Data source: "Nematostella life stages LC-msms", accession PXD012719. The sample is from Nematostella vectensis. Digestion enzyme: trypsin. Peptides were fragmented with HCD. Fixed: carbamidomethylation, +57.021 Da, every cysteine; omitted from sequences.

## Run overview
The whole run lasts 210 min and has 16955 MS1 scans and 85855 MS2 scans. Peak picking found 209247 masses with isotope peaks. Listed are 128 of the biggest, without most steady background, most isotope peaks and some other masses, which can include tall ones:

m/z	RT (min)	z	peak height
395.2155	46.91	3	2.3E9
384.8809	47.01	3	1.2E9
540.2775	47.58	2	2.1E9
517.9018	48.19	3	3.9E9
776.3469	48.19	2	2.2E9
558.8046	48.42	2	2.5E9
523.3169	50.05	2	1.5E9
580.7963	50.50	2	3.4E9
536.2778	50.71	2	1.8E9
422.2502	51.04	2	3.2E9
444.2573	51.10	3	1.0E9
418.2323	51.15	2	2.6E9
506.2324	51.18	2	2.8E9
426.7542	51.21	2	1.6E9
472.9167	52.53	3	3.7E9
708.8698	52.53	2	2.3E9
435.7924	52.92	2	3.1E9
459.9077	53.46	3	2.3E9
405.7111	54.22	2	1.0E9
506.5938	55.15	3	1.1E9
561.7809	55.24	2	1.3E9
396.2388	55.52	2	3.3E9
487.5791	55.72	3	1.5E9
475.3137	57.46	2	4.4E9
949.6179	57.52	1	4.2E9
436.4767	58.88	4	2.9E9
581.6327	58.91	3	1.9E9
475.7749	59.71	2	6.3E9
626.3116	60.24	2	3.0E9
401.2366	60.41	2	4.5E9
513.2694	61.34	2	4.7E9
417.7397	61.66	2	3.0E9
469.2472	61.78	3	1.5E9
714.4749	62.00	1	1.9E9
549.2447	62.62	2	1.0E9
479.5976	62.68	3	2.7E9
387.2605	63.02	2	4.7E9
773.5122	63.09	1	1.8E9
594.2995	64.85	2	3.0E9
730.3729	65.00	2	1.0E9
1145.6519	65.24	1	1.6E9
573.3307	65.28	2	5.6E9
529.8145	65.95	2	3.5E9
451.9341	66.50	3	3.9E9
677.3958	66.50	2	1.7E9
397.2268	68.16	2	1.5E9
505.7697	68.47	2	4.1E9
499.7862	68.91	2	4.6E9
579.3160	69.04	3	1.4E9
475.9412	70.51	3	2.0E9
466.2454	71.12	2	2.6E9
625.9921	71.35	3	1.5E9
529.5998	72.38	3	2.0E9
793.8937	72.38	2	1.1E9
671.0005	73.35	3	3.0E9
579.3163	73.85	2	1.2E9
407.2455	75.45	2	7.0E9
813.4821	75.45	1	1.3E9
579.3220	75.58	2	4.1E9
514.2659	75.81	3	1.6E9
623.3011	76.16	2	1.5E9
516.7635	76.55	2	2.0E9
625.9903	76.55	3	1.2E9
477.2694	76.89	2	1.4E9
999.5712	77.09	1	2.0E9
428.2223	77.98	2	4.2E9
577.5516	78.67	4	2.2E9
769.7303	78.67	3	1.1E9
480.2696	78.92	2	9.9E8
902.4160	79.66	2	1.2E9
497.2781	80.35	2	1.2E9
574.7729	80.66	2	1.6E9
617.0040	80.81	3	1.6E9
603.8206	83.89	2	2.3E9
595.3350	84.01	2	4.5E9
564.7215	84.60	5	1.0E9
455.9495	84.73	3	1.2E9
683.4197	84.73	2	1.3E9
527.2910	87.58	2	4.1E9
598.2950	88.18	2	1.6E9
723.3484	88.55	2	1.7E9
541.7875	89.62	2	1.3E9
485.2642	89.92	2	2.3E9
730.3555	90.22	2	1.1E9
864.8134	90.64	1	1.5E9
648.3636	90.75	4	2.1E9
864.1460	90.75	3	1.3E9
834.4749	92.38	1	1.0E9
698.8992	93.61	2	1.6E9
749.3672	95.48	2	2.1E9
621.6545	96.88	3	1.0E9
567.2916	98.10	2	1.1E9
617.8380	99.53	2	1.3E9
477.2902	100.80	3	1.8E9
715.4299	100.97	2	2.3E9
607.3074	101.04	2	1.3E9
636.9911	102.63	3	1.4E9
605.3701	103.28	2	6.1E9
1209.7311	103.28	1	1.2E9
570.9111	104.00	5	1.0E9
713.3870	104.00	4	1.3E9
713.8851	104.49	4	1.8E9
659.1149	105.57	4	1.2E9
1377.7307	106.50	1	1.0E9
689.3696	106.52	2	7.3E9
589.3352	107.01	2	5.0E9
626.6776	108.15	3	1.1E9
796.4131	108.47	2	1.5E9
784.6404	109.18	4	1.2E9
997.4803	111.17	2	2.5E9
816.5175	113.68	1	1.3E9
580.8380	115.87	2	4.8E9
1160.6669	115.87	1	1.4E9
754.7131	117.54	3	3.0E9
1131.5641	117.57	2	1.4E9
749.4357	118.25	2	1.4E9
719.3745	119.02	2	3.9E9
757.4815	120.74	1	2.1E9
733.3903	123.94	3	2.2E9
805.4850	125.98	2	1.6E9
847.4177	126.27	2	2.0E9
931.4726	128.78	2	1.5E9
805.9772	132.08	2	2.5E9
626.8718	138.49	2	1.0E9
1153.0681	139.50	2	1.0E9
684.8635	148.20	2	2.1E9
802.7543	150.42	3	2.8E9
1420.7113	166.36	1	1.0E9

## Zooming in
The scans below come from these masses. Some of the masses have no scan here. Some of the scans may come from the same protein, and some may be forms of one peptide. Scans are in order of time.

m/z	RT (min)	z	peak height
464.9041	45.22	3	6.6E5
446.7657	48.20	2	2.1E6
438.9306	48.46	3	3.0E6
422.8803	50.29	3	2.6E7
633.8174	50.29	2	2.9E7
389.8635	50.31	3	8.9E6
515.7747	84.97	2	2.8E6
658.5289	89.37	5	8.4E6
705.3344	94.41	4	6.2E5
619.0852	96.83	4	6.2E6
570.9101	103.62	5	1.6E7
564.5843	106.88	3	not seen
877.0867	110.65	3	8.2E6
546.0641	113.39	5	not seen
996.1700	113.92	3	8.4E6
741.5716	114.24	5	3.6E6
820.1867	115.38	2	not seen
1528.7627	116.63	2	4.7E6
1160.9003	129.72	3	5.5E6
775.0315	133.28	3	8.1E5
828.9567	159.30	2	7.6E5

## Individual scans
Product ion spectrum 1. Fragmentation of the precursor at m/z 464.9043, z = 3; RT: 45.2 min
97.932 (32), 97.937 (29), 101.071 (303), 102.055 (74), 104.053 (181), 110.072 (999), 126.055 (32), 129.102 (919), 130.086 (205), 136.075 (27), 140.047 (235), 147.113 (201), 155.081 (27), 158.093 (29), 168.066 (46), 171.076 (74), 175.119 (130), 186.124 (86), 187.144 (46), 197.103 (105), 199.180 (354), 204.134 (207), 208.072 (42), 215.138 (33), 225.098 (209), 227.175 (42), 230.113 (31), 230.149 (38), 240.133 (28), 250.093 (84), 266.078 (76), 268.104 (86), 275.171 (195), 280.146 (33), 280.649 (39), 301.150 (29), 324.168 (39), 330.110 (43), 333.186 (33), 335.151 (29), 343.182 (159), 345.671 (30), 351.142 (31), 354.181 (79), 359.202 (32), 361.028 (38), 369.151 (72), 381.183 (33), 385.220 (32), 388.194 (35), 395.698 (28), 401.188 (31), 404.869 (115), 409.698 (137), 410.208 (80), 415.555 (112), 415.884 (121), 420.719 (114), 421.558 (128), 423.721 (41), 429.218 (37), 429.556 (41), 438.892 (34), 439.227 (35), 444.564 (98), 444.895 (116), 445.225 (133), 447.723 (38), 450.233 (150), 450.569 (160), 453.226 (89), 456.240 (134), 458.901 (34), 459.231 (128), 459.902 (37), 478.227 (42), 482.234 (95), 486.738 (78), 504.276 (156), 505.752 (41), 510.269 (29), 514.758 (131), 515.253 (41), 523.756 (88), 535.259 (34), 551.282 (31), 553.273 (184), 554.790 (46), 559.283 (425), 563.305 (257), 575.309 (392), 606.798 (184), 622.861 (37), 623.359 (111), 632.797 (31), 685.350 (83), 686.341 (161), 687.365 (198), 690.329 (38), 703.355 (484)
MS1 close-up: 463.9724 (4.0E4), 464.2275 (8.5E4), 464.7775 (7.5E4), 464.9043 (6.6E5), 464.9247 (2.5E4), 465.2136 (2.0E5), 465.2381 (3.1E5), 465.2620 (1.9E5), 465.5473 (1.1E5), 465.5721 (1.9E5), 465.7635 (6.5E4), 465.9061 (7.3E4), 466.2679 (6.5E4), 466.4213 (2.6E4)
What it could be:
#1 (+43.01)-SHTLAHQATQAGK (probable, 85%)
Protein: Trifunctional enzyme subunit beta, mitochondrial (NEMVEDRAFT_v1g120584, A7SJI9)
Ions assigned:
ion	m/z
y1	147.11
y2	204.13
y3	275.17
y5	504.28
y6	575.31
y8^2	420.72
y9^2	456.24
y11^2	563.31
y12^3	421.56
b2	268.10
b3	369.15
b4	482.23
b5	553.27
b6	690.33
b6^2	345.67
b7^2	409.70
y1-H2O	129.10
y1-NH3	130.09
y2-H2O	186.12
y4-H2O	385.22
y7-NH3	686.34
y7-H2O^2	343.18
y9-NH3^2	447.72
y11-NH3^2	554.79
b2-H2O	250.09
b3-H2O	351.14
b5-H2O	535.26
b7-NH3^2	401.19
b9-H2O^2	486.74
precursor-H2O^3	458.90
precursor-NH3^3	459.23
QAT internal	301.15
imm. Q	101.07
imm. H	110.07

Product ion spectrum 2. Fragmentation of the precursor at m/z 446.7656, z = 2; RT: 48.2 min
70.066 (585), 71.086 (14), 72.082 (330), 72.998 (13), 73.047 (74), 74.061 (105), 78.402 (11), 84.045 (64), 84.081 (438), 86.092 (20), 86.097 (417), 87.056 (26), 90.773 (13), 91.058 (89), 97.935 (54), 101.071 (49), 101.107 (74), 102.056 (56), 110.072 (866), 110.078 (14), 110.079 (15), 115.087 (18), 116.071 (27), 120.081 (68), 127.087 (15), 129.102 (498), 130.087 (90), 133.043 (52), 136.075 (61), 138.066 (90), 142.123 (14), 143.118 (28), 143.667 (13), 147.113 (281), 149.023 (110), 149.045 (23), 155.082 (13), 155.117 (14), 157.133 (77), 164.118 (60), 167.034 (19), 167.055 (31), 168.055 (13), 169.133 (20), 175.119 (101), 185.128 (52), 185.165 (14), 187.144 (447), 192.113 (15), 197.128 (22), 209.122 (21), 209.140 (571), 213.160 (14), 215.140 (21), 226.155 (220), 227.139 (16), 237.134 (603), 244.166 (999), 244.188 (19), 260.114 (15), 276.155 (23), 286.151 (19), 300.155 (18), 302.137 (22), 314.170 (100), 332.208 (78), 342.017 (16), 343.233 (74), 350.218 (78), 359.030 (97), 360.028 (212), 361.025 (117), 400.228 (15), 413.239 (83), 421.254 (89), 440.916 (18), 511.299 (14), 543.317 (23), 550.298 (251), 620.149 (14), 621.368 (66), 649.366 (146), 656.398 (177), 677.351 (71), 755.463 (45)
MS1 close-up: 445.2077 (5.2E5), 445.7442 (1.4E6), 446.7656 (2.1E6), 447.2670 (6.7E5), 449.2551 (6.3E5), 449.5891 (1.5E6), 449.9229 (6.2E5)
What it could be:
#1 HVLAEVPK (secure, 99%)
Protein: Copine-3 (NEMVEDRAFT_v1g168144, A7S9X6)
Ions assigned:
ion	m/z
y1	147.11
y2	244.17
y3	343.23
y5	543.32
y6	656.40
y7	755.46
b2	237.13
b3	350.22
b4	421.25
b5	550.30
b6	649.37
y1-H2O	129.10
y1-NH3	130.09
y2-H2O	226.16
y2-NH3	227.14
b3-H2O	332.21
a2	209.14
a6	621.37
LA-CO internal	157.13
VP-CO internal	169.13
LA internal	185.13
VL-CO internal	185.17
VP internal	197.13
VL internal	213.16
AEV internal	300.16
LAE internal	314.17
VLAE internal	413.24
imm. P	70.07
imm. V	72.08
imm. E-H2O	84.05
imm. K-NH3	84.08
imm. L/I	86.10
imm. K	101.11
imm. E	102.06
imm. H	110.07

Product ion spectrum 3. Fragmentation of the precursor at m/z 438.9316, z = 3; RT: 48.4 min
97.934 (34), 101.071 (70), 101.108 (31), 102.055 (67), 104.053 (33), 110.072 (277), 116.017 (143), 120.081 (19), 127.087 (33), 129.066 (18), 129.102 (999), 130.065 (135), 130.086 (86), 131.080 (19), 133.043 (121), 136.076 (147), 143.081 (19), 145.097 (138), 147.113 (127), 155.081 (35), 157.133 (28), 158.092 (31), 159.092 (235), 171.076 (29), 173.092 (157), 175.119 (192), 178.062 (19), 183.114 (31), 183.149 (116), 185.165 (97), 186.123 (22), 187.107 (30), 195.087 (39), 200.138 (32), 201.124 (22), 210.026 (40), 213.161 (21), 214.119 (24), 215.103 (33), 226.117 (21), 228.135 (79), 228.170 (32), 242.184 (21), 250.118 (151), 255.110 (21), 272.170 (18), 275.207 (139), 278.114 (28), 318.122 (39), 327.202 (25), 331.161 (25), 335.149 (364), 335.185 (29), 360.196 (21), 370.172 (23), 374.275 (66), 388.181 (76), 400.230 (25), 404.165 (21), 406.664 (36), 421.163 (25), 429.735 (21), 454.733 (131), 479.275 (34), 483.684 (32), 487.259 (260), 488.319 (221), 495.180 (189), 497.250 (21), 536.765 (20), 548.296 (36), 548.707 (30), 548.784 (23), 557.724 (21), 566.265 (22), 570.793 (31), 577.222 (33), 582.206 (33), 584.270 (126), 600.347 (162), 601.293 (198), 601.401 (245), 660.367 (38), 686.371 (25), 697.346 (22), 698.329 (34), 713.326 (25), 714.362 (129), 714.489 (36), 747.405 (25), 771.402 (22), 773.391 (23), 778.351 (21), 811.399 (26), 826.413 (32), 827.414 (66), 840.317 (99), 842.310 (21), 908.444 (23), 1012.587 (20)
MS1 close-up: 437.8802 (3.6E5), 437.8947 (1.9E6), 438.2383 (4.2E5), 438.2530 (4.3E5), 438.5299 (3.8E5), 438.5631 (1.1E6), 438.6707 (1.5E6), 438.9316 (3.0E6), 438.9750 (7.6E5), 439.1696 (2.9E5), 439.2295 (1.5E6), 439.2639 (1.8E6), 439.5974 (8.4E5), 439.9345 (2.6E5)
What it could be:
#1 KSDGVNIINVKK (secure, 99%)
Protein: Small ribosomal subunit protein uS2 (v1g198553, A7RKS5)
Ions assigned:
ion	m/z
y1	147.11
y2	275.21
y3	374.28
y4	488.32
y5	601.40
y6	714.49
b3	331.16
b4	388.18
b6	601.29
y1-H2O	129.10
y1-NH3	130.09
b4-H2O	370.17
b6-NH3	584.27
b7-NH3	697.35
a1	101.11
VNI internal	327.20

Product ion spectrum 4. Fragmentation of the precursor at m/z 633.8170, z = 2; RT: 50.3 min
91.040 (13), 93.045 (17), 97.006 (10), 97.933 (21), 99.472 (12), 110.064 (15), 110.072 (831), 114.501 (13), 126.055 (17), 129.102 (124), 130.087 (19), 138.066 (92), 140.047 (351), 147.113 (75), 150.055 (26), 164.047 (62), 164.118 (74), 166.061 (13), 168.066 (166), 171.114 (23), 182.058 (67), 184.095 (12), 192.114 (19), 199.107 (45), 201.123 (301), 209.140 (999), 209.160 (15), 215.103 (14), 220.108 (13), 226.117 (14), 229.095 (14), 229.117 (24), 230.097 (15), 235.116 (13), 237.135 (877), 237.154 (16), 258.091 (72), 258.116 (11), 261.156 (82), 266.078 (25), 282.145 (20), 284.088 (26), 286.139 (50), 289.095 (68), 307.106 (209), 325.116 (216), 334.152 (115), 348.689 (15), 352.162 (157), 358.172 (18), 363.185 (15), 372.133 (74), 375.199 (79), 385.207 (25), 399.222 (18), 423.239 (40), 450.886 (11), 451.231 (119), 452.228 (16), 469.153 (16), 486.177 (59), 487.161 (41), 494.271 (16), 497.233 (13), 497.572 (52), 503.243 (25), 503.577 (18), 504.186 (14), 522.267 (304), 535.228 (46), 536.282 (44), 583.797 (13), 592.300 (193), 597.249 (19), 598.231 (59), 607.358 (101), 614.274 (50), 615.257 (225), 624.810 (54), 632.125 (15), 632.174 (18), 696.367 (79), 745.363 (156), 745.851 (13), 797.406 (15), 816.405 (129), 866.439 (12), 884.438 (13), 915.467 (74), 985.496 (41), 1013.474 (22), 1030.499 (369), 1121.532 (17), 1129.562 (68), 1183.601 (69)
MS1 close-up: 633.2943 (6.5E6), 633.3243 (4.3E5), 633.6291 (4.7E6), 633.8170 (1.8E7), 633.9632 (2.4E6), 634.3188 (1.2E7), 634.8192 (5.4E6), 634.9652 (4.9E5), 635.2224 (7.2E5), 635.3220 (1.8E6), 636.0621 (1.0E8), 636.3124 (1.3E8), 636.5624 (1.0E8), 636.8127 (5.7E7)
What it could be:
#1 HVDVAIPCNNK (secure, 99%)
Protein: Small ribosomal subunit protein uS2 (v1g198553, A7RKS5)
Ions assigned:
ion	m/z
y1	147.11
y2	261.16
y3	375.20
y4	535.23
y6	745.36
y7	816.41
y8	915.47
y9	1030.50
y10	1129.56
b2	237.14
b3	352.16
b4	451.23
b5	522.27
y1-H2O	129.10
y1-NH3	130.09
y3-NH3	358.17
y5-NH3	615.26
y9-NH3	1013.47
b3-H2O	334.15
a2	209.14
a5	494.27
precursor-H2O^2	624.81
VA internal	171.11
VD internal	215.10
NN internal	229.10
PC-CO internal	230.10
PC internal	258.09
DVA internal	286.14
PCN internal	372.13
VDVA internal	385.21
DVAI internal	399.22
PCNN internal	486.18
imm. H	110.07

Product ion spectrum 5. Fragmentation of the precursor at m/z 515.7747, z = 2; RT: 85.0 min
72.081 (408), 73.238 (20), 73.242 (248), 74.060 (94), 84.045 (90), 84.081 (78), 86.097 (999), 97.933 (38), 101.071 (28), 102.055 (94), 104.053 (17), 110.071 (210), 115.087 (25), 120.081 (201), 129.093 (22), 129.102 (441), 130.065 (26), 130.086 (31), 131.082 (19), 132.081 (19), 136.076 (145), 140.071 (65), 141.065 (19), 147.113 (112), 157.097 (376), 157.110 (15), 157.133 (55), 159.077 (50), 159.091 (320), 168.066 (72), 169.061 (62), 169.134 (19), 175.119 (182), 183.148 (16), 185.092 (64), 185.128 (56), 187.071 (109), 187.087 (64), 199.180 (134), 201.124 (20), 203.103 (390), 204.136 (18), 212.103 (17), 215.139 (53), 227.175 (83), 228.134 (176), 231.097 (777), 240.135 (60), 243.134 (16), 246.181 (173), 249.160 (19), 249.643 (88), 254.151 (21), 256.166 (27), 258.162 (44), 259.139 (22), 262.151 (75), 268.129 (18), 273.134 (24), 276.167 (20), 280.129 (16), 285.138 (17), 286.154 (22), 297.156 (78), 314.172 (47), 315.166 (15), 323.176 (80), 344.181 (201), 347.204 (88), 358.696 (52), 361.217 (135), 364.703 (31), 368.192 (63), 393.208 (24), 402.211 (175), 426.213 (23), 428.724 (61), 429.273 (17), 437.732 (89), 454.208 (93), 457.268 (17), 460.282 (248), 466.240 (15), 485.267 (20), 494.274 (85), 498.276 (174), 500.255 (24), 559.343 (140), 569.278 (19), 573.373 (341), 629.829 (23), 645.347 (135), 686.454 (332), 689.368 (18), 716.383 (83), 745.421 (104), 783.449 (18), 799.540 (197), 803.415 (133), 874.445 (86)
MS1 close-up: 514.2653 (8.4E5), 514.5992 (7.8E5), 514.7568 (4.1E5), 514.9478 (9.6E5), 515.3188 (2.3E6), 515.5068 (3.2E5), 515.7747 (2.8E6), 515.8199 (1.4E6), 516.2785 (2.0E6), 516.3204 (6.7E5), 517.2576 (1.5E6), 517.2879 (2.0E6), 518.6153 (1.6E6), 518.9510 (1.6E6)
What it could be:
#1 (+43.01)-LASAFHVSR (probable, 85%)
Protein: Trifunctional enzyme subunit beta, mitochondrial (NEMVEDRAFT_v1g120584, A7SJI9)
Ions assigned:
ion	m/z
y1	175.12
y2	262.15
y3	361.22
y4	498.28
y4^2	249.64
y5	645.35
y5^2	323.18
y6	716.38
y6^2	358.70
y7	803.42
y7^2	402.21
y8	874.45
y8^2	437.73
b1	157.10
b2	228.13
b3	315.17
b8^2	428.72
y1-H2O	157.11
y5-H2O^2	314.17
y7-H2O^2	393.21
b3-H2O	297.16
b4-H2O	368.19
a1	129.10
AS-CO internal	131.08
AS-H2O internal	141.07
AS internal	159.08
imm. V	72.08
imm. L/I	86.10
imm. H	110.07
imm. F	120.08

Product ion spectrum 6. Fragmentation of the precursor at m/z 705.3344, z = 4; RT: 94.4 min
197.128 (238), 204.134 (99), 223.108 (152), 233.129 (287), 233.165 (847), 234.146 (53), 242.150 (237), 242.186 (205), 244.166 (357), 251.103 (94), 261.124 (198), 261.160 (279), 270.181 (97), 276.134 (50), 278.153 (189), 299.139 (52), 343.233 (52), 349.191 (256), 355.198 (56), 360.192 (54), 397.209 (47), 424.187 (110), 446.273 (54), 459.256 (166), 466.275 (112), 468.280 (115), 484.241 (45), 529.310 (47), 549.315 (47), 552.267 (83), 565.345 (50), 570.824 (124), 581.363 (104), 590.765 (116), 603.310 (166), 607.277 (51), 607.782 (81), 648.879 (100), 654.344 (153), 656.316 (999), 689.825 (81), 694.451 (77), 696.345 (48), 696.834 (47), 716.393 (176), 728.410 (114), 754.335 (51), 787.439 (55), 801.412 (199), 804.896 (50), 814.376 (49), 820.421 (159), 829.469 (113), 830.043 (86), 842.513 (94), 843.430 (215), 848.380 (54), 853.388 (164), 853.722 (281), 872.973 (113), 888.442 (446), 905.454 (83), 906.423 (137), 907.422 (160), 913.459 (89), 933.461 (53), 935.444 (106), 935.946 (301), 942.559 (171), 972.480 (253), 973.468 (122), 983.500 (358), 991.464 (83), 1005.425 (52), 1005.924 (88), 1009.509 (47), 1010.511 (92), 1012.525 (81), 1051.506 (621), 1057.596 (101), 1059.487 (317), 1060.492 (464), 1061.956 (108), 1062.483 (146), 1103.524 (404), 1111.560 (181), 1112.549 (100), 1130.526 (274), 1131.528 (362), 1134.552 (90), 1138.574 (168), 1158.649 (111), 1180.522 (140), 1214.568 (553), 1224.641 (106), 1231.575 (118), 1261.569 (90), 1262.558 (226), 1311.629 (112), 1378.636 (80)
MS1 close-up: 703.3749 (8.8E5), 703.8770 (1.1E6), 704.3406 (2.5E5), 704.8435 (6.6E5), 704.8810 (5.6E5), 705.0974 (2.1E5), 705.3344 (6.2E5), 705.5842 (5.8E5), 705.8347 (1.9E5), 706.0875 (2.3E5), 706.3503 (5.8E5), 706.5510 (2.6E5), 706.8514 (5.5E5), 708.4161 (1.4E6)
What it could be:
#1 FLAAGVHLGANNCDFQMEDYVYKR (probable, 90%)
Protein: Small ribosomal subunit protein uS2 (v1g198553, A7RKS5)
Ions assigned:
ion	m/z
y3	466.28
y4	565.35
y5	728.41
y6	843.43
y7	972.48
y8	1103.52
y8^2	552.27
y9	1231.58
y10	1378.64
y10^2	689.83
y16^2	1005.43
y17^2	1061.96
y22^3	853.39
b2	261.16
y9-NH3	1214.57
y9-H2O^2	607.28
y9-NH3^2	607.78
a2	233.17
LGA internal	242.15
y22^3 iso1	853.72
y16^2 iso1	1005.92

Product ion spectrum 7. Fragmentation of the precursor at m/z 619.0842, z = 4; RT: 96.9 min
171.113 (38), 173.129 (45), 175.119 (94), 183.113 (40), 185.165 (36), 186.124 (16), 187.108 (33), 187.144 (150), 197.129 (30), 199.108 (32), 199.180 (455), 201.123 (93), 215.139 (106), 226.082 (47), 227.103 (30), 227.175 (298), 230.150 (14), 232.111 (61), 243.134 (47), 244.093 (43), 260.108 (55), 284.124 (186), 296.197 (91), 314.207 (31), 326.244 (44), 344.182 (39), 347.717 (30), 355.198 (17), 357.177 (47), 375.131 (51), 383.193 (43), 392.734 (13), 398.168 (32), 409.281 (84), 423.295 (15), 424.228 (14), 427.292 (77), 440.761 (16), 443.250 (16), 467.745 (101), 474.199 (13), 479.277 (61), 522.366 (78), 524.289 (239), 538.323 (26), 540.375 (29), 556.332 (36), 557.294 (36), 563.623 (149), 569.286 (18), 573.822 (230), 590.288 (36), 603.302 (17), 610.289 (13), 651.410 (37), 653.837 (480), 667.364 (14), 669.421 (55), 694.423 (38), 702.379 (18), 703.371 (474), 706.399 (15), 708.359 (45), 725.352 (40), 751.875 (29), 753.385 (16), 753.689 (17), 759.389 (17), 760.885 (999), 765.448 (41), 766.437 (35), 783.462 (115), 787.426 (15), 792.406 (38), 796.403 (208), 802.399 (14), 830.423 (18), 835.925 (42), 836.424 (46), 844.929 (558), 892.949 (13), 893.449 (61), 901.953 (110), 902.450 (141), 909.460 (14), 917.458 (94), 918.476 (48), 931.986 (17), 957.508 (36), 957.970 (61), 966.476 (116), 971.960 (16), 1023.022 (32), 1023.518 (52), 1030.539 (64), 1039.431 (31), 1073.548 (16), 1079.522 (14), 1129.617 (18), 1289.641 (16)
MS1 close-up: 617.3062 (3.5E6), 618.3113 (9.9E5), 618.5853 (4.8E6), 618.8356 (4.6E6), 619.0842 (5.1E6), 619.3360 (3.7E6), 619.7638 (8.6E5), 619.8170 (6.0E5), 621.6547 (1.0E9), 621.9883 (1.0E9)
What it could be:
#1 IIVTIENPADVCVISARPYGQR selected as M+2 (secure, 99%)
Protein: Small ribosomal subunit protein uS2 (v1g198553, A7RKS5)
Ions assigned:
ion	m/z
y1	175.12
y7^2	424.23
y8^2	467.75
y9^2	524.29
y10^2	573.82
y11^2	653.84
y12^2	703.37
y13^2	760.89
y14^2	796.40
y15^2	844.93
y15^3	563.62
y16^2	901.95
y17^2	966.48
y18^2	1023.02
y19^2	1073.55
b2	227.18
b3	326.24
b4	427.29
b5	540.38
b6	669.42
b7	783.46
y6-NH3	759.39
y7-NH3	830.42
y8-NH3	917.46
y9-NH3	1030.54
y10-NH3	1129.62
y11-NH3	1289.64
y13-H2O^2	751.88
y15-H2O^2	835.93
y15-NH3^2	836.42
y16-H2O^2	892.95
b4-H2O	409.28
b5-H2O	522.37
b6-H2O	651.41
b7-H2O	765.45
b7-NH3	766.44
a2	199.18
VT-CO internal	173.13
VT-H2O internal	183.11
TI-CO internal	187.14
TI-H2O internal	197.13
VT internal	201.12
TI internal	215.14
EN-H2O internal	226.08
VC-CO internal	232.11
IE internal	243.13
EN internal	244.09
VC internal	260.11
PAD internal	284.12
IVT-H2O internal	296.20
IVT internal	314.21
TIE internal	344.18
IEN internal	357.18
DVC internal	375.13
PADV internal	383.19
NPAD internal	398.17
VTIE internal	443.25
DVCV internal	474.20
y16-H2O^2 iso1	893.45
y16^2 iso1	902.45
y18^2 iso1	1023.52

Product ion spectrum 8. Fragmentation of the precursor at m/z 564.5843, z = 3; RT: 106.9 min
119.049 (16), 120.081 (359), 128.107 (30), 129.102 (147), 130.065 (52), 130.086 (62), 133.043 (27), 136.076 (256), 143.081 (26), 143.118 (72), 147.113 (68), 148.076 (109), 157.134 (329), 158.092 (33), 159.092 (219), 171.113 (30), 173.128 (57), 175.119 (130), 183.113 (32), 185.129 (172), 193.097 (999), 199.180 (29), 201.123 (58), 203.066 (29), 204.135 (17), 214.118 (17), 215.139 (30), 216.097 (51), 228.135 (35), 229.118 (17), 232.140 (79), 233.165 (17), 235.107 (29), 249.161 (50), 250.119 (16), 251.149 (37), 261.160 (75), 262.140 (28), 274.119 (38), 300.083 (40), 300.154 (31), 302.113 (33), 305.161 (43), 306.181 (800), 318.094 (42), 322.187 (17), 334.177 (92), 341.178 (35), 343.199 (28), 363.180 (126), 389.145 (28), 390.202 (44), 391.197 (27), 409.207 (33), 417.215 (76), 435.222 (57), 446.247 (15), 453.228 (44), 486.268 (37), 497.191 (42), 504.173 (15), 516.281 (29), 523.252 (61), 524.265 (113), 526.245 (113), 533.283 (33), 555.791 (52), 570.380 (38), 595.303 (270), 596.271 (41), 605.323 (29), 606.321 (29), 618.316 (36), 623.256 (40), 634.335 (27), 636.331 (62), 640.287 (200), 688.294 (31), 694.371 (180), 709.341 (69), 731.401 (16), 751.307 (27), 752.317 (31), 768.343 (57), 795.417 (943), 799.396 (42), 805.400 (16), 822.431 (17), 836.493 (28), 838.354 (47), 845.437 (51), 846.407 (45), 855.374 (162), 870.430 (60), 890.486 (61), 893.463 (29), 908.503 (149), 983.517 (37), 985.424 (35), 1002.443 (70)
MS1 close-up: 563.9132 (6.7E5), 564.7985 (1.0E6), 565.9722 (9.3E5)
What it could be:
#1 ALDSDWFSQNYMGR selected as M+2 (secure, 99%)
Protein: Trifunctional enzyme subunit beta, mitochondrial (NEMVEDRAFT_v1g120584, A7SJI9)
Ions assigned:
ion	m/z
y1	175.12
y2	232.14
y3	363.18
y4	526.25
y5	640.29
y6	768.34
y7	855.37
y8	1002.44
b2	185.13
b3	300.15
b6	688.29
y1-NH3	158.09
y5-NH3	623.26
y7-NH3	838.35
y8-NH3	985.42
a2	157.13
DSD-H2O internal	300.08
DSD internal	318.09
SDW internal	389.15
DSDW internal	504.17
imm. F	120.08
imm. Y	136.08
imm. W	159.09

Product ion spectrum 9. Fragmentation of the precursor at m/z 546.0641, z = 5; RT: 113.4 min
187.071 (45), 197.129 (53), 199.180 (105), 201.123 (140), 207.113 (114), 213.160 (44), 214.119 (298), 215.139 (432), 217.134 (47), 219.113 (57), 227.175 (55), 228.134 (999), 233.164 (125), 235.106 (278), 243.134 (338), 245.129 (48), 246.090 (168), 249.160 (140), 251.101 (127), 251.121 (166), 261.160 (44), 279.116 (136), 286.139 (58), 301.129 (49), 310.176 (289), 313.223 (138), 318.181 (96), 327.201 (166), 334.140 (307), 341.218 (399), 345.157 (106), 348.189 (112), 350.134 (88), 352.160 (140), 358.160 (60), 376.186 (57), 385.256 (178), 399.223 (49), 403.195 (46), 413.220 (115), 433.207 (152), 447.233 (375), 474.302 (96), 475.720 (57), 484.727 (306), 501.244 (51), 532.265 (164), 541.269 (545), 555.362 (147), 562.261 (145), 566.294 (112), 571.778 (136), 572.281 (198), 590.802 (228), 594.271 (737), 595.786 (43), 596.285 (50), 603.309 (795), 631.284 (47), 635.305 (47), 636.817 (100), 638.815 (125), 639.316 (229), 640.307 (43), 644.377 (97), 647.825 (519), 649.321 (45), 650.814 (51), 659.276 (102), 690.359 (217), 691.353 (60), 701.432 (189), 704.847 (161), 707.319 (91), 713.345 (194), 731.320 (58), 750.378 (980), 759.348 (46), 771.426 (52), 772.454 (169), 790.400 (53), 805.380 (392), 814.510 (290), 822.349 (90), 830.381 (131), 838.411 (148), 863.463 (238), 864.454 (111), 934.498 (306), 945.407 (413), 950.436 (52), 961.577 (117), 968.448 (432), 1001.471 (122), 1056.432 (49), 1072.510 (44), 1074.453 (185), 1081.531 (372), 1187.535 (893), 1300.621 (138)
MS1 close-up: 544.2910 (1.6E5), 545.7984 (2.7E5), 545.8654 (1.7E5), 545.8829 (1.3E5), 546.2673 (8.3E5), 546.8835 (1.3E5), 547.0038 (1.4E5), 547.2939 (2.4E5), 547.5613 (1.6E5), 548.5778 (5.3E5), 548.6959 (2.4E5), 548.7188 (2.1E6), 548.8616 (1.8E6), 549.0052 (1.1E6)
What it could be:
#1 LEDVHPFYADLMNVLYDKDHYK selected as M+1 (secure, 99%)
Protein: Nucleolar GTP-binding protein 1 (NEMVEDRAFT_v1g228024, A7RHM9)
Ions assigned:
ion	m/z
y2	310.18
y3	447.23
y4	562.26
y5	690.36
y6	805.38
y6^2	403.20
y7	968.45
y7^2	484.73
y8	1081.53
y8^2	541.27
y9^2	590.80
y10^2	647.83
y11^2	713.35
b2	243.13
b3	358.16
b7	838.41
b8	1001.47
b8^2	501.24
b9	1072.51
b10	1187.54
b10^2	594.27
b11	1300.62
b11^2	650.81
y7-H2O	950.44
y7-H2O^2	475.72
y8-H2O^2	532.27
y10-H2O^2	638.82
y10-NH3^2	639.32
a2	215.14
AD internal	187.07
YA-CO internal	207.11
VL internal	213.16
NV internal	214.12
PF-CO internal	217.13
YA internal	235.11
PF internal	245.13
MN internal	246.09
HY internal	301.13
NVL internal	327.20
MNV internal	345.16
YAD internal	350.13
DVH internal	352.16

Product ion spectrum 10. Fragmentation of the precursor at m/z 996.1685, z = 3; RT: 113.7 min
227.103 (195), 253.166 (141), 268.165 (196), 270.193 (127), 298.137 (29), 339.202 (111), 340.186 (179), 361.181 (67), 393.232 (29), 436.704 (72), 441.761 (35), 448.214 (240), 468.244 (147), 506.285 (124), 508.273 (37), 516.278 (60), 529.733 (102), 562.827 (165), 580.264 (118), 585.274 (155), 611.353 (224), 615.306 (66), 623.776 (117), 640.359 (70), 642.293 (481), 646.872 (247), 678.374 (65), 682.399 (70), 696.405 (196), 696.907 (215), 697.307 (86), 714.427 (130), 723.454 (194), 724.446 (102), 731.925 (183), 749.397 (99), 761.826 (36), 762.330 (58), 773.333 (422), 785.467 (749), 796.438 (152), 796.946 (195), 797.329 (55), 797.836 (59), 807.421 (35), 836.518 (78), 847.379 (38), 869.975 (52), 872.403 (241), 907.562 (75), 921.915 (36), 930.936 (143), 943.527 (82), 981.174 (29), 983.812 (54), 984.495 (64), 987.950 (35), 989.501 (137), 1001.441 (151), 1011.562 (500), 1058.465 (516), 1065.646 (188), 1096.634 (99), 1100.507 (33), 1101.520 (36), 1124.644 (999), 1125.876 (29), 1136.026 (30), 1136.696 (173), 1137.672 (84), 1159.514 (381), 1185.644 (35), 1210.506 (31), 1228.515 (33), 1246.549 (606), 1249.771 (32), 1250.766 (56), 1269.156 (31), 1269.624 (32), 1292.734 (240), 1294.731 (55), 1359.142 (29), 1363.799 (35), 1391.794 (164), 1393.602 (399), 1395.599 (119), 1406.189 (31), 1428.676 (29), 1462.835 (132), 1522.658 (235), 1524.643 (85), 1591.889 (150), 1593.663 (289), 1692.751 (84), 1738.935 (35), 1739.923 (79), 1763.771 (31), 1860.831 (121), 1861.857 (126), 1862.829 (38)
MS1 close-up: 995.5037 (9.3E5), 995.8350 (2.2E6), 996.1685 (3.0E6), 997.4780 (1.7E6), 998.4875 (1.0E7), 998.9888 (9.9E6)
What it could be:
#1 LRPSFLAPELPAVAEFSTGEVMGHSADR selected as M+2 (secure, 99%)
Protein: Trifunctional enzyme subunit beta, mitochondrial (NEMVEDRAFT_v1g120584, A7SJI9)
Ions assigned:
ion	m/z
y3	361.18
y4	448.21
y5	585.27
y6	642.29
y7	773.33
y8	872.40
y8^2	436.70
y9	1001.44
y10	1058.47
y10^2	529.73
y11	1159.51
y11^2	580.26
y12	1246.55
y12^2	623.78
y13	1393.60
y13^2	697.31
y14	1522.66
y14^2	761.83
y16	1692.75
y17	1763.77
y18	1860.83
y18^2	930.94
y21^2	1100.51
y22^2	1136.03
b2	270.19
b6	714.43
b7	785.47
b7^2	393.23
b8^2	441.76
b9	1011.56
b9^2	506.29
b10	1124.64
b10^2	562.83
b11^2	611.35
b12	1292.73
b12^2	646.87
b13	1391.79
b13^2	696.41
b14	1462.84
b14^2	731.93
b15	1591.89
b15^2	796.44
b16	1738.94
b16^2	869.98
b24^2	1269.16
y12-H2O	1228.52
y18-H2O^2	921.92
b2-NH3	253.17
a13	1363.80
precursor-H2O^3	989.50
PE internal	227.10
PAV internal	268.17
APE internal	298.14
PAVA internal	339.20
PEL internal	340.19
PAVAE internal	468.24
PELPA internal	508.27
PSFLA internal	516.28
b13^2 iso1	696.91
y14^2 iso1	762.33
b15^2 iso1	796.95

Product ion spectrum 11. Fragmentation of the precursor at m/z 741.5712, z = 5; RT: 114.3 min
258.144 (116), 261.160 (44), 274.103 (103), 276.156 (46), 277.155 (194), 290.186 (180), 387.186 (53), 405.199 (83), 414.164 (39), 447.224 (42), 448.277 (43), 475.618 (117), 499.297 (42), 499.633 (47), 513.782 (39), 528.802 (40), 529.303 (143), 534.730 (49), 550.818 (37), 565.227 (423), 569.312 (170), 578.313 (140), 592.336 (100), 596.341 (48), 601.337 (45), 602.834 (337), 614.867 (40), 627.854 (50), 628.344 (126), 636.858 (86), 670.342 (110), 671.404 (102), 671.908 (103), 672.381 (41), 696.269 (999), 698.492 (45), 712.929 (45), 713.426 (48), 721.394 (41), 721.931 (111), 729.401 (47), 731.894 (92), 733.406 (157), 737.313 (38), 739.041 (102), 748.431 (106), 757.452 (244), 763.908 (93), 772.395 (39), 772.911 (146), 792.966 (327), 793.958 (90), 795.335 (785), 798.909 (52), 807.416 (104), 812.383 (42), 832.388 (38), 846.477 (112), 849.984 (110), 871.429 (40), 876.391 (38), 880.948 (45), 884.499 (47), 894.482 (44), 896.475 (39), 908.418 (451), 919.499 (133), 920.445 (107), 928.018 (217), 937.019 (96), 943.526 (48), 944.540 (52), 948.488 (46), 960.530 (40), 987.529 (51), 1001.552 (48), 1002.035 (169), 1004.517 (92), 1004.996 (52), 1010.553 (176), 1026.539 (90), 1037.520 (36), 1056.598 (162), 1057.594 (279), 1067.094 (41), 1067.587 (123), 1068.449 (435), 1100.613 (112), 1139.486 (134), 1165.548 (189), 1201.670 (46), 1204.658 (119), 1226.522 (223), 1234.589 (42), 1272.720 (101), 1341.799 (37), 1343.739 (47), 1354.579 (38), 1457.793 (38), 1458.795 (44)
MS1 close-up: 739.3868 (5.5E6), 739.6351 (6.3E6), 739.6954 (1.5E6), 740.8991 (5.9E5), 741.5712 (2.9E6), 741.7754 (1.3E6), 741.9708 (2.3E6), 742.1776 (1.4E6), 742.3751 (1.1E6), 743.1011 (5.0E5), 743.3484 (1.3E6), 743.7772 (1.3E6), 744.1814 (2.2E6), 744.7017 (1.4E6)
What it could be:
#1 LKPAFIRPFGTITAANSSFLTDGASACLVMCEEK selected as M+1 (secure, 99%)
Protein: Trifunctional enzyme subunit beta, mitochondrial (NEMVEDRAFT_v1g120584, A7SJI9)
Ions assigned:
ion	m/z
y2	276.16
y3	405.20
y4	565.23
y5	696.27
y6	795.34
y7	908.42
y8	1068.45
y8^2	534.73
y9	1139.49
y10	1226.52
y12	1354.58
b11^2	614.87
b12	1341.80
b12^2	671.40
b13^2	721.93
b14^2	757.45
b15^2	792.97
b16^2	849.98
b18^2	937.02
b19^2	1010.55
b20^2	1067.09
y2-H2O	258.14
y3-H2O	387.19
b13-H2O^2	712.93
b17-H2O^2	884.50
b18-H2O^2	928.02
b19-H2O^2	1001.55
b19-NH3^2	1002.04
FI internal	261.16
TDG internal	274.10
b12^2 iso1	671.91
b13-H2O^2 iso1	713.43
b20^2 iso1	1067.59

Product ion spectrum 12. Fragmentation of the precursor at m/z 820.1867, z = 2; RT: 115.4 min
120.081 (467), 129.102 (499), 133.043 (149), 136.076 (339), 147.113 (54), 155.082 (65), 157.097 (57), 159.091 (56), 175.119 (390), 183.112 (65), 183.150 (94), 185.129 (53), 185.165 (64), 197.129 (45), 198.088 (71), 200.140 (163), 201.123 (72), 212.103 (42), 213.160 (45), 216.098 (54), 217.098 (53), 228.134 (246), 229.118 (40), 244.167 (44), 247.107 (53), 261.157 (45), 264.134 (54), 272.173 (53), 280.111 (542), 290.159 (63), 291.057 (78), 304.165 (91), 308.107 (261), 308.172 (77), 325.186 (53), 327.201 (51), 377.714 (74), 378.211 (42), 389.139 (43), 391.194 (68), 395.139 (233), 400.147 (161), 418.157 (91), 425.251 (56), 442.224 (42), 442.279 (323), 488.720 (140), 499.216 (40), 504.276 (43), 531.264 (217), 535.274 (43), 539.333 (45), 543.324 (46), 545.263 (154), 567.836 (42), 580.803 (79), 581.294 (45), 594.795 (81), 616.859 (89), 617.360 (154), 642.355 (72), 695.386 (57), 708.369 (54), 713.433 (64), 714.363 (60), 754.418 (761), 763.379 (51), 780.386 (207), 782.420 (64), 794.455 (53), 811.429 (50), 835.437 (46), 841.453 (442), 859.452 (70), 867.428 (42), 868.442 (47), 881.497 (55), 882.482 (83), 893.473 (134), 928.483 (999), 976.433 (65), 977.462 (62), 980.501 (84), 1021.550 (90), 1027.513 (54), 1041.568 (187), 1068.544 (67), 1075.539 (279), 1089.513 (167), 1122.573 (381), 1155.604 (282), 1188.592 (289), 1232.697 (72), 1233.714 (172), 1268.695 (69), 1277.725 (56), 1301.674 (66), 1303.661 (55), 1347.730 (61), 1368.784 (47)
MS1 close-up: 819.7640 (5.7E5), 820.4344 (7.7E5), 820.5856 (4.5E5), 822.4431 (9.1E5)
What it could be: unknown

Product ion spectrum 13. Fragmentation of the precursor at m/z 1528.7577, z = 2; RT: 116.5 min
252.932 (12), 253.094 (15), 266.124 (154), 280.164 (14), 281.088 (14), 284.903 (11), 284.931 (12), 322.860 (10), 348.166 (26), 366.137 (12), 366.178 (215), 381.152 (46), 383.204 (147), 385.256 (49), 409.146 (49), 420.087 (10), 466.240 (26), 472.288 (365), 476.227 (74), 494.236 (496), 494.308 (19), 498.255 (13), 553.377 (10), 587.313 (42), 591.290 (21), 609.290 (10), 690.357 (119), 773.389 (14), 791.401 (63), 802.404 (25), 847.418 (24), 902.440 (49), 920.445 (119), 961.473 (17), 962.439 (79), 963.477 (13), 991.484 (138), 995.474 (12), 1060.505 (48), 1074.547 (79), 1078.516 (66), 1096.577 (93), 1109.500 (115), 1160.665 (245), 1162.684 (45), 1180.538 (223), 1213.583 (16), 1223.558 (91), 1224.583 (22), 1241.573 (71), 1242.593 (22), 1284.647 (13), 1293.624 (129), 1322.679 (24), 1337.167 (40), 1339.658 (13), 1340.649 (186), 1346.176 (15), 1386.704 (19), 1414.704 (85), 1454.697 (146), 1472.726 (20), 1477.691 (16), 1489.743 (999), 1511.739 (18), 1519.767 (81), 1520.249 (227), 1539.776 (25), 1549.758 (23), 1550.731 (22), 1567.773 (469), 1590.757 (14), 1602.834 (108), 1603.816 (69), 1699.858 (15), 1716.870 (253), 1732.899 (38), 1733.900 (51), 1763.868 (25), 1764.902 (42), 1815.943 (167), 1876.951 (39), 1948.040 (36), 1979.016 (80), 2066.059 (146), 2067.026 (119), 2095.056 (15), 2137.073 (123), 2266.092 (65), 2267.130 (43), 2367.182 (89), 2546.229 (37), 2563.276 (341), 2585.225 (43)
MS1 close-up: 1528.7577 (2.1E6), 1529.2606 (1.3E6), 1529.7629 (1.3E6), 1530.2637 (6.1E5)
What it could be:
#1 IDHQPVTEASYVNIPVIAFCNTDSPLR (secure, 99%)
Protein: Small ribosomal subunit protein uS2 (v1g198553, A7RKS5)
Ions assigned:
ion	m/z
y3	385.26
y4	472.29
y5	587.31
y7	802.40
y8	962.44
y9	1109.50
y10	1180.54
y11	1293.62
y13	1489.74
y14	1602.83
y15	1716.87
y16	1815.94
y17	1979.02
y18	2066.06
y19	2137.07
y20	2266.09
y21	2367.18
y23	2563.28
y24^2	1346.18
y25^2	1414.70
b3	366.18
b4	494.24
b5	591.29
b6	690.36
b7	791.40
b8	920.45
b9	991.48
b10	1078.52
b11	1241.57
b12	1340.65
b13	1454.70
b14	1567.77
b18	1948.04
b23	2585.23
y13-NH3	1472.73
y15-NH3	1699.86
y23-NH3	2546.23
y24-H2O^2	1337.17
b3-H2O	348.17
b4-H2O	476.23
b7-H2O	773.39
b8-H2O	902.44
b10-H2O	1060.51
b11-H2O	1223.56
b14-H2O	1549.76
b14-NH3	1550.73
a4	466.24
a11	1213.58
a14	1539.78
precursor-H2O^2	1519.77
precursor-NH3^2	1520.25
DH internal	253.09
HQ internal	266.12
DHQ internal	381.15
PVTEA internal	498.26

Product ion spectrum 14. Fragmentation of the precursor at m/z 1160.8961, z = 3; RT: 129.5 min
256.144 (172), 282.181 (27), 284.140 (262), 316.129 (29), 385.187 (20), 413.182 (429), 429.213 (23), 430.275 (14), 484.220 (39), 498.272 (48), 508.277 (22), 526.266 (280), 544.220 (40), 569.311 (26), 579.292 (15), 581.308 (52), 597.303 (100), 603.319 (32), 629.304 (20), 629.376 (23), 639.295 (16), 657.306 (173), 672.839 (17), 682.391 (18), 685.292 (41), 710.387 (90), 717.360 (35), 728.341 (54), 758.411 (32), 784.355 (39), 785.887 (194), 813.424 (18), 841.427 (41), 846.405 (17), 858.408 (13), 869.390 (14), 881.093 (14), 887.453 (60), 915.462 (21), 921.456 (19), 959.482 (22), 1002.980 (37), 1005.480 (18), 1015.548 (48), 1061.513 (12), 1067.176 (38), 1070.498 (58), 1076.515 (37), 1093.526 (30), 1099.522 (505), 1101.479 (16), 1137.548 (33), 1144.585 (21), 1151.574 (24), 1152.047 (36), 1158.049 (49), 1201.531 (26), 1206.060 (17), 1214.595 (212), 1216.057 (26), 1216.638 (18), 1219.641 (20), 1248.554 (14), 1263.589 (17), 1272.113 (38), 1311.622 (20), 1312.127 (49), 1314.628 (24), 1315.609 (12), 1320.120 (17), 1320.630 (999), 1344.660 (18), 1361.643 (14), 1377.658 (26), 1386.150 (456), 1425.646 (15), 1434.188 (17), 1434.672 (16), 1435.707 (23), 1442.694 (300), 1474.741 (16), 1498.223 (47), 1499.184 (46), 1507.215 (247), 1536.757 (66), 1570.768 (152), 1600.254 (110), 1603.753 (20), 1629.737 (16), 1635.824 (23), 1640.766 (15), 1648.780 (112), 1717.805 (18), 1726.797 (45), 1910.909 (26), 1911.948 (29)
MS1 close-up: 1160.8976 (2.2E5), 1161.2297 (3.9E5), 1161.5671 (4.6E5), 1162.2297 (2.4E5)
What it could be:
#1 ALPWEIMPDLYFYRDPEEAEKEEQAALAR (secure, 99%)
Protein: Small ribosomal subunit protein uS2 (v1g198553, A7RKS5)
Ions assigned:
ion	m/z
y4	430.28
y6	629.38
y7	758.41
y8	887.45
y9	1015.55
y9^2	508.28
y10	1144.59
y12	1344.66
y12^2	672.84
y14	1570.77
y14^2	785.89
y16^2	921.46
y17^2	1002.98
y18^2	1076.52
y19^2	1158.05
y20^2	1214.60
y21^2	1272.11
y22^2	1320.63
y23^2	1386.15
y24^2	1442.69
y25^2	1507.22
y26^2	1600.25
y26^3	1067.18
y27^2	1648.78
y27^3	1099.52
b3	282.18
b5	597.30
b6	710.39
b7	841.43
b15	1910.91
y21-NH3^2	1263.59
y22-NH3^2	1312.13
y24-NH3^2	1434.19
y25-H2O^2	1498.22
b5-H2O	579.29
a5	569.31
a6	682.39
PW-CO internal	256.14
PW internal	284.14
WE internal	316.13
PWE internal	413.18
WEI internal	429.21
LPWE internal	526.27
PWEIM internal	657.31
Probably co-isolated: DFLDGHVTTDFILENPDMLK, 2+, precursor 1160.57. Ions: y5 603.32, b6 685.29, y6 717.36, y7 846.41, y8 959.48, b10 1101.48, y10 1219.64, b11 1248.55, b12 1361.64, y12 1435.71, y13 1536.76, b14 1603.75, y14 1635.82, b15 1717.81

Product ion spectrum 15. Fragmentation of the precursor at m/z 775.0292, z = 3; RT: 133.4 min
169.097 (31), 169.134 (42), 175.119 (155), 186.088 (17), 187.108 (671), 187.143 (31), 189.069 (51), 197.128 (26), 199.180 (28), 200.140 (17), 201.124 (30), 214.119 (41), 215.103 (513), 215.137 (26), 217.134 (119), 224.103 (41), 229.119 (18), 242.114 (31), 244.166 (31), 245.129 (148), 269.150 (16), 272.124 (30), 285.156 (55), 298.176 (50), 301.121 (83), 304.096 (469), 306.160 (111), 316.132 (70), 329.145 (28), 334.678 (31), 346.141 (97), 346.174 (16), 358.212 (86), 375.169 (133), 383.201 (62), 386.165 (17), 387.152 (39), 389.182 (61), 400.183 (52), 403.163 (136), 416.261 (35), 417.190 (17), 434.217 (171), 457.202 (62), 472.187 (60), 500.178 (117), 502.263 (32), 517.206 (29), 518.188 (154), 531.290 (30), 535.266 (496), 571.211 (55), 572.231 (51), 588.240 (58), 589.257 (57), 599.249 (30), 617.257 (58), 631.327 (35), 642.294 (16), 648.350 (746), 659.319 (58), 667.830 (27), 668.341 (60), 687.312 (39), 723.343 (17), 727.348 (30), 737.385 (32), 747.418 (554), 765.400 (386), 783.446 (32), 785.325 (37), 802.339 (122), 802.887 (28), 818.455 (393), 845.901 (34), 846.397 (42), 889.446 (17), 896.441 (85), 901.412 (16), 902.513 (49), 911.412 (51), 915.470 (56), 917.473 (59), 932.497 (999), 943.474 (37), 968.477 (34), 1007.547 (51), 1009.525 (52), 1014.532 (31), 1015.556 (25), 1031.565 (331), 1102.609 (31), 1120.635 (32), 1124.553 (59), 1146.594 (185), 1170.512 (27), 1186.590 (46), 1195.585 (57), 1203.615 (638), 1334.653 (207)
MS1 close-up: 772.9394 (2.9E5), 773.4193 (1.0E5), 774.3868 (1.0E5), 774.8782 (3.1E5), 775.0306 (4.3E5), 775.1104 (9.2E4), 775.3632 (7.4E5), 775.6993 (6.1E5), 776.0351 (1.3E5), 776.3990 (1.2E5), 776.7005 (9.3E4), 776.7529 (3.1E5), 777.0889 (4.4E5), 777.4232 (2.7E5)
What it could be:
#1 (+43.01)-TPFLMSGTSYADLMPHDLQR (uncertain, 40%)
Protein: Trifunctional enzyme subunit beta, mitochondrial (NEMVEDRAFT_v1g120584, A7SJI9), if the peptide is right
Ions assigned:
ion	m/z
y1	175.12
y3	416.26
y4	531.29
y5	668.34
y5^2	334.68
y6	765.40
y6^2	383.20
y7	896.44
y8	1009.53
y9	1124.55
y10	1195.59
y12^2	723.34
y15^2	845.90
y16^2	911.41
b2	242.11
b3	389.18
b4	502.26
b2-H2O	224.10
a2	214.12
y15^2 iso1	846.40

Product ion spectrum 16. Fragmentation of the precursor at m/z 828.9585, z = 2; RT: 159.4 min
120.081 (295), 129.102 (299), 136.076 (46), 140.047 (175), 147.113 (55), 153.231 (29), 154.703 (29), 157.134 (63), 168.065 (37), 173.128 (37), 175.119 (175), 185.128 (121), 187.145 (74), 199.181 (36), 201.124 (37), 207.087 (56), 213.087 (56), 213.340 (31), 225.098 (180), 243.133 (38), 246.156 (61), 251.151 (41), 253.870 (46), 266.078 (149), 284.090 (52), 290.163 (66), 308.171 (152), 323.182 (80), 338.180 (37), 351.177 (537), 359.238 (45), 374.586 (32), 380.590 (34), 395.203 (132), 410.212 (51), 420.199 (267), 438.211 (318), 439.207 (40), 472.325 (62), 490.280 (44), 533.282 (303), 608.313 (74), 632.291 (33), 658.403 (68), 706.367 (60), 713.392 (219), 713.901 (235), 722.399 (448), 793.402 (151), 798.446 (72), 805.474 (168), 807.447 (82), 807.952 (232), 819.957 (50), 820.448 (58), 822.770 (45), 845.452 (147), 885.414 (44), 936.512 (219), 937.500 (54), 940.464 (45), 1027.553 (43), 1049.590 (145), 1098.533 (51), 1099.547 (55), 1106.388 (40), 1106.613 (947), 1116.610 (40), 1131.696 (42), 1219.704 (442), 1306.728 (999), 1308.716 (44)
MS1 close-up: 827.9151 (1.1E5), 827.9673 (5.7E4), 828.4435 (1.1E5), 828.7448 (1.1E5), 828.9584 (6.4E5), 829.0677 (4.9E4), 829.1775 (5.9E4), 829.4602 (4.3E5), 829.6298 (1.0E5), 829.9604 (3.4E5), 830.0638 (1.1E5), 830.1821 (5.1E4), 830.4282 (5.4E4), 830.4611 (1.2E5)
What it could be:
#1 (+43.01)-GIHSIGLMFWLLAR (probable, 90%)
Protein: Small ribosomal subunit protein uS2 (v1g198553, A7RKS5)
Ions assigned:
ion	m/z
y1	175.12
y2	246.16
y3	359.24
y4	472.33
y5	658.40
y6	805.47
y7	936.51
y8	1049.59
y9	1106.61
y10	1219.70
y11	1306.73
y12^2	722.40
b3	351.18
b4	438.21
b6	608.31
y12-H2O^2	713.39
b4-H2O	420.20
b5-H2O	533.28
a3	323.18
a4	410.21
precursor-H2O^2	819.96
precursor-NH3^2	820.45
LA-CO internal	157.13
SI-CO internal	173.13
LA internal	185.13
SI internal	201.12
HS-H2O internal	207.09
HS internal	225.10
IH internal	251.15
IHS internal	338.18
HSIG internal	395.20
imm. F	120.08

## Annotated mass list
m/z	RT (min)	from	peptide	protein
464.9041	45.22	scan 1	(+43.01)-SHTLAHQATQAGK	Trifunctional enzyme subunit beta, mitochondrial (A7SJI9)
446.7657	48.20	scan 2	HVLAEVPK	Copine-3 (A7S9X6)
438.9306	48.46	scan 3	KSDGVNIINVKK	v1g198553
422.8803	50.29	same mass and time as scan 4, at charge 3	HVDVAIPCNNK	v1g198553
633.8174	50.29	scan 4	HVDVAIPCNNK	v1g198553
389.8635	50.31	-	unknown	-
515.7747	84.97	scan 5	(+43.01)-LASAFHVSR	Trifunctional enzyme subunit beta, mitochondrial (A7SJI9)
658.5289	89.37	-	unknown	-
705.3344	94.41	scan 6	FLAAGVHLGANNCDFQMEDYVYKR	v1g198553
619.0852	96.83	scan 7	IIVTIENPADVCVISARPYGQR selected as M+2	v1g198553
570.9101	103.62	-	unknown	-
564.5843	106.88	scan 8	ALDSDWFSQNYMGR selected as M+2	Trifunctional enzyme subunit beta, mitochondrial (A7SJI9)
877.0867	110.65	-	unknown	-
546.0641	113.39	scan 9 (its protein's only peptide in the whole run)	LEDVHPFYADLMNVLYDKDHYK selected as M+1	Nucleolar GTP-binding protein 1 (A7RHM9) (rests on one peptide)
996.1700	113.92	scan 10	LRPSFLAPELPAVAEFSTGEVMGHSADR selected as M+2	Trifunctional enzyme subunit beta, mitochondrial (A7SJI9)
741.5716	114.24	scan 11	LKPAFIRPFGTITAANSSFLTDGASACLVMCEEK selected as M+1	Trifunctional enzyme subunit beta, mitochondrial (A7SJI9)
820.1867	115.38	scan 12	unknown	-
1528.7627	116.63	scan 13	IDHQPVTEASYVNIPVIAFCNTDSPLR	v1g198553
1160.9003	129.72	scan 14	ALPWEIMPDLYFYRDPEEAEKEEQAALAR	v1g198553
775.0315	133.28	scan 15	(+43.01)-TPFLMSGTSYADLMPHDLQR (only a guess)	Trifunctional enzyme subunit beta, mitochondrial (A7SJI9), if the peptide is right
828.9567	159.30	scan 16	(+43.01)-GIHSIGLMFWLLAR	v1g198553

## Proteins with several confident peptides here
- Scans 1, 5, 8, 10 and 11: 5 peptides of Trifunctional enzyme subunit beta, mitochondrial (NEMVEDRAFT_v1g120584, A7SJI9). These scans cover residues 164-200, 210-222, 255-288 and 355-368 of its 437 residues. Scan 15 may belong here too.
- Scans 3, 4, 6, 7, 13, 14 and 16: 7 peptides of Small ribosomal subunit protein uS2 (v1g198553, A7RKS5). These scans cover residues 18-53, 64-85, 129-180 and 192-220 of its 310 residues.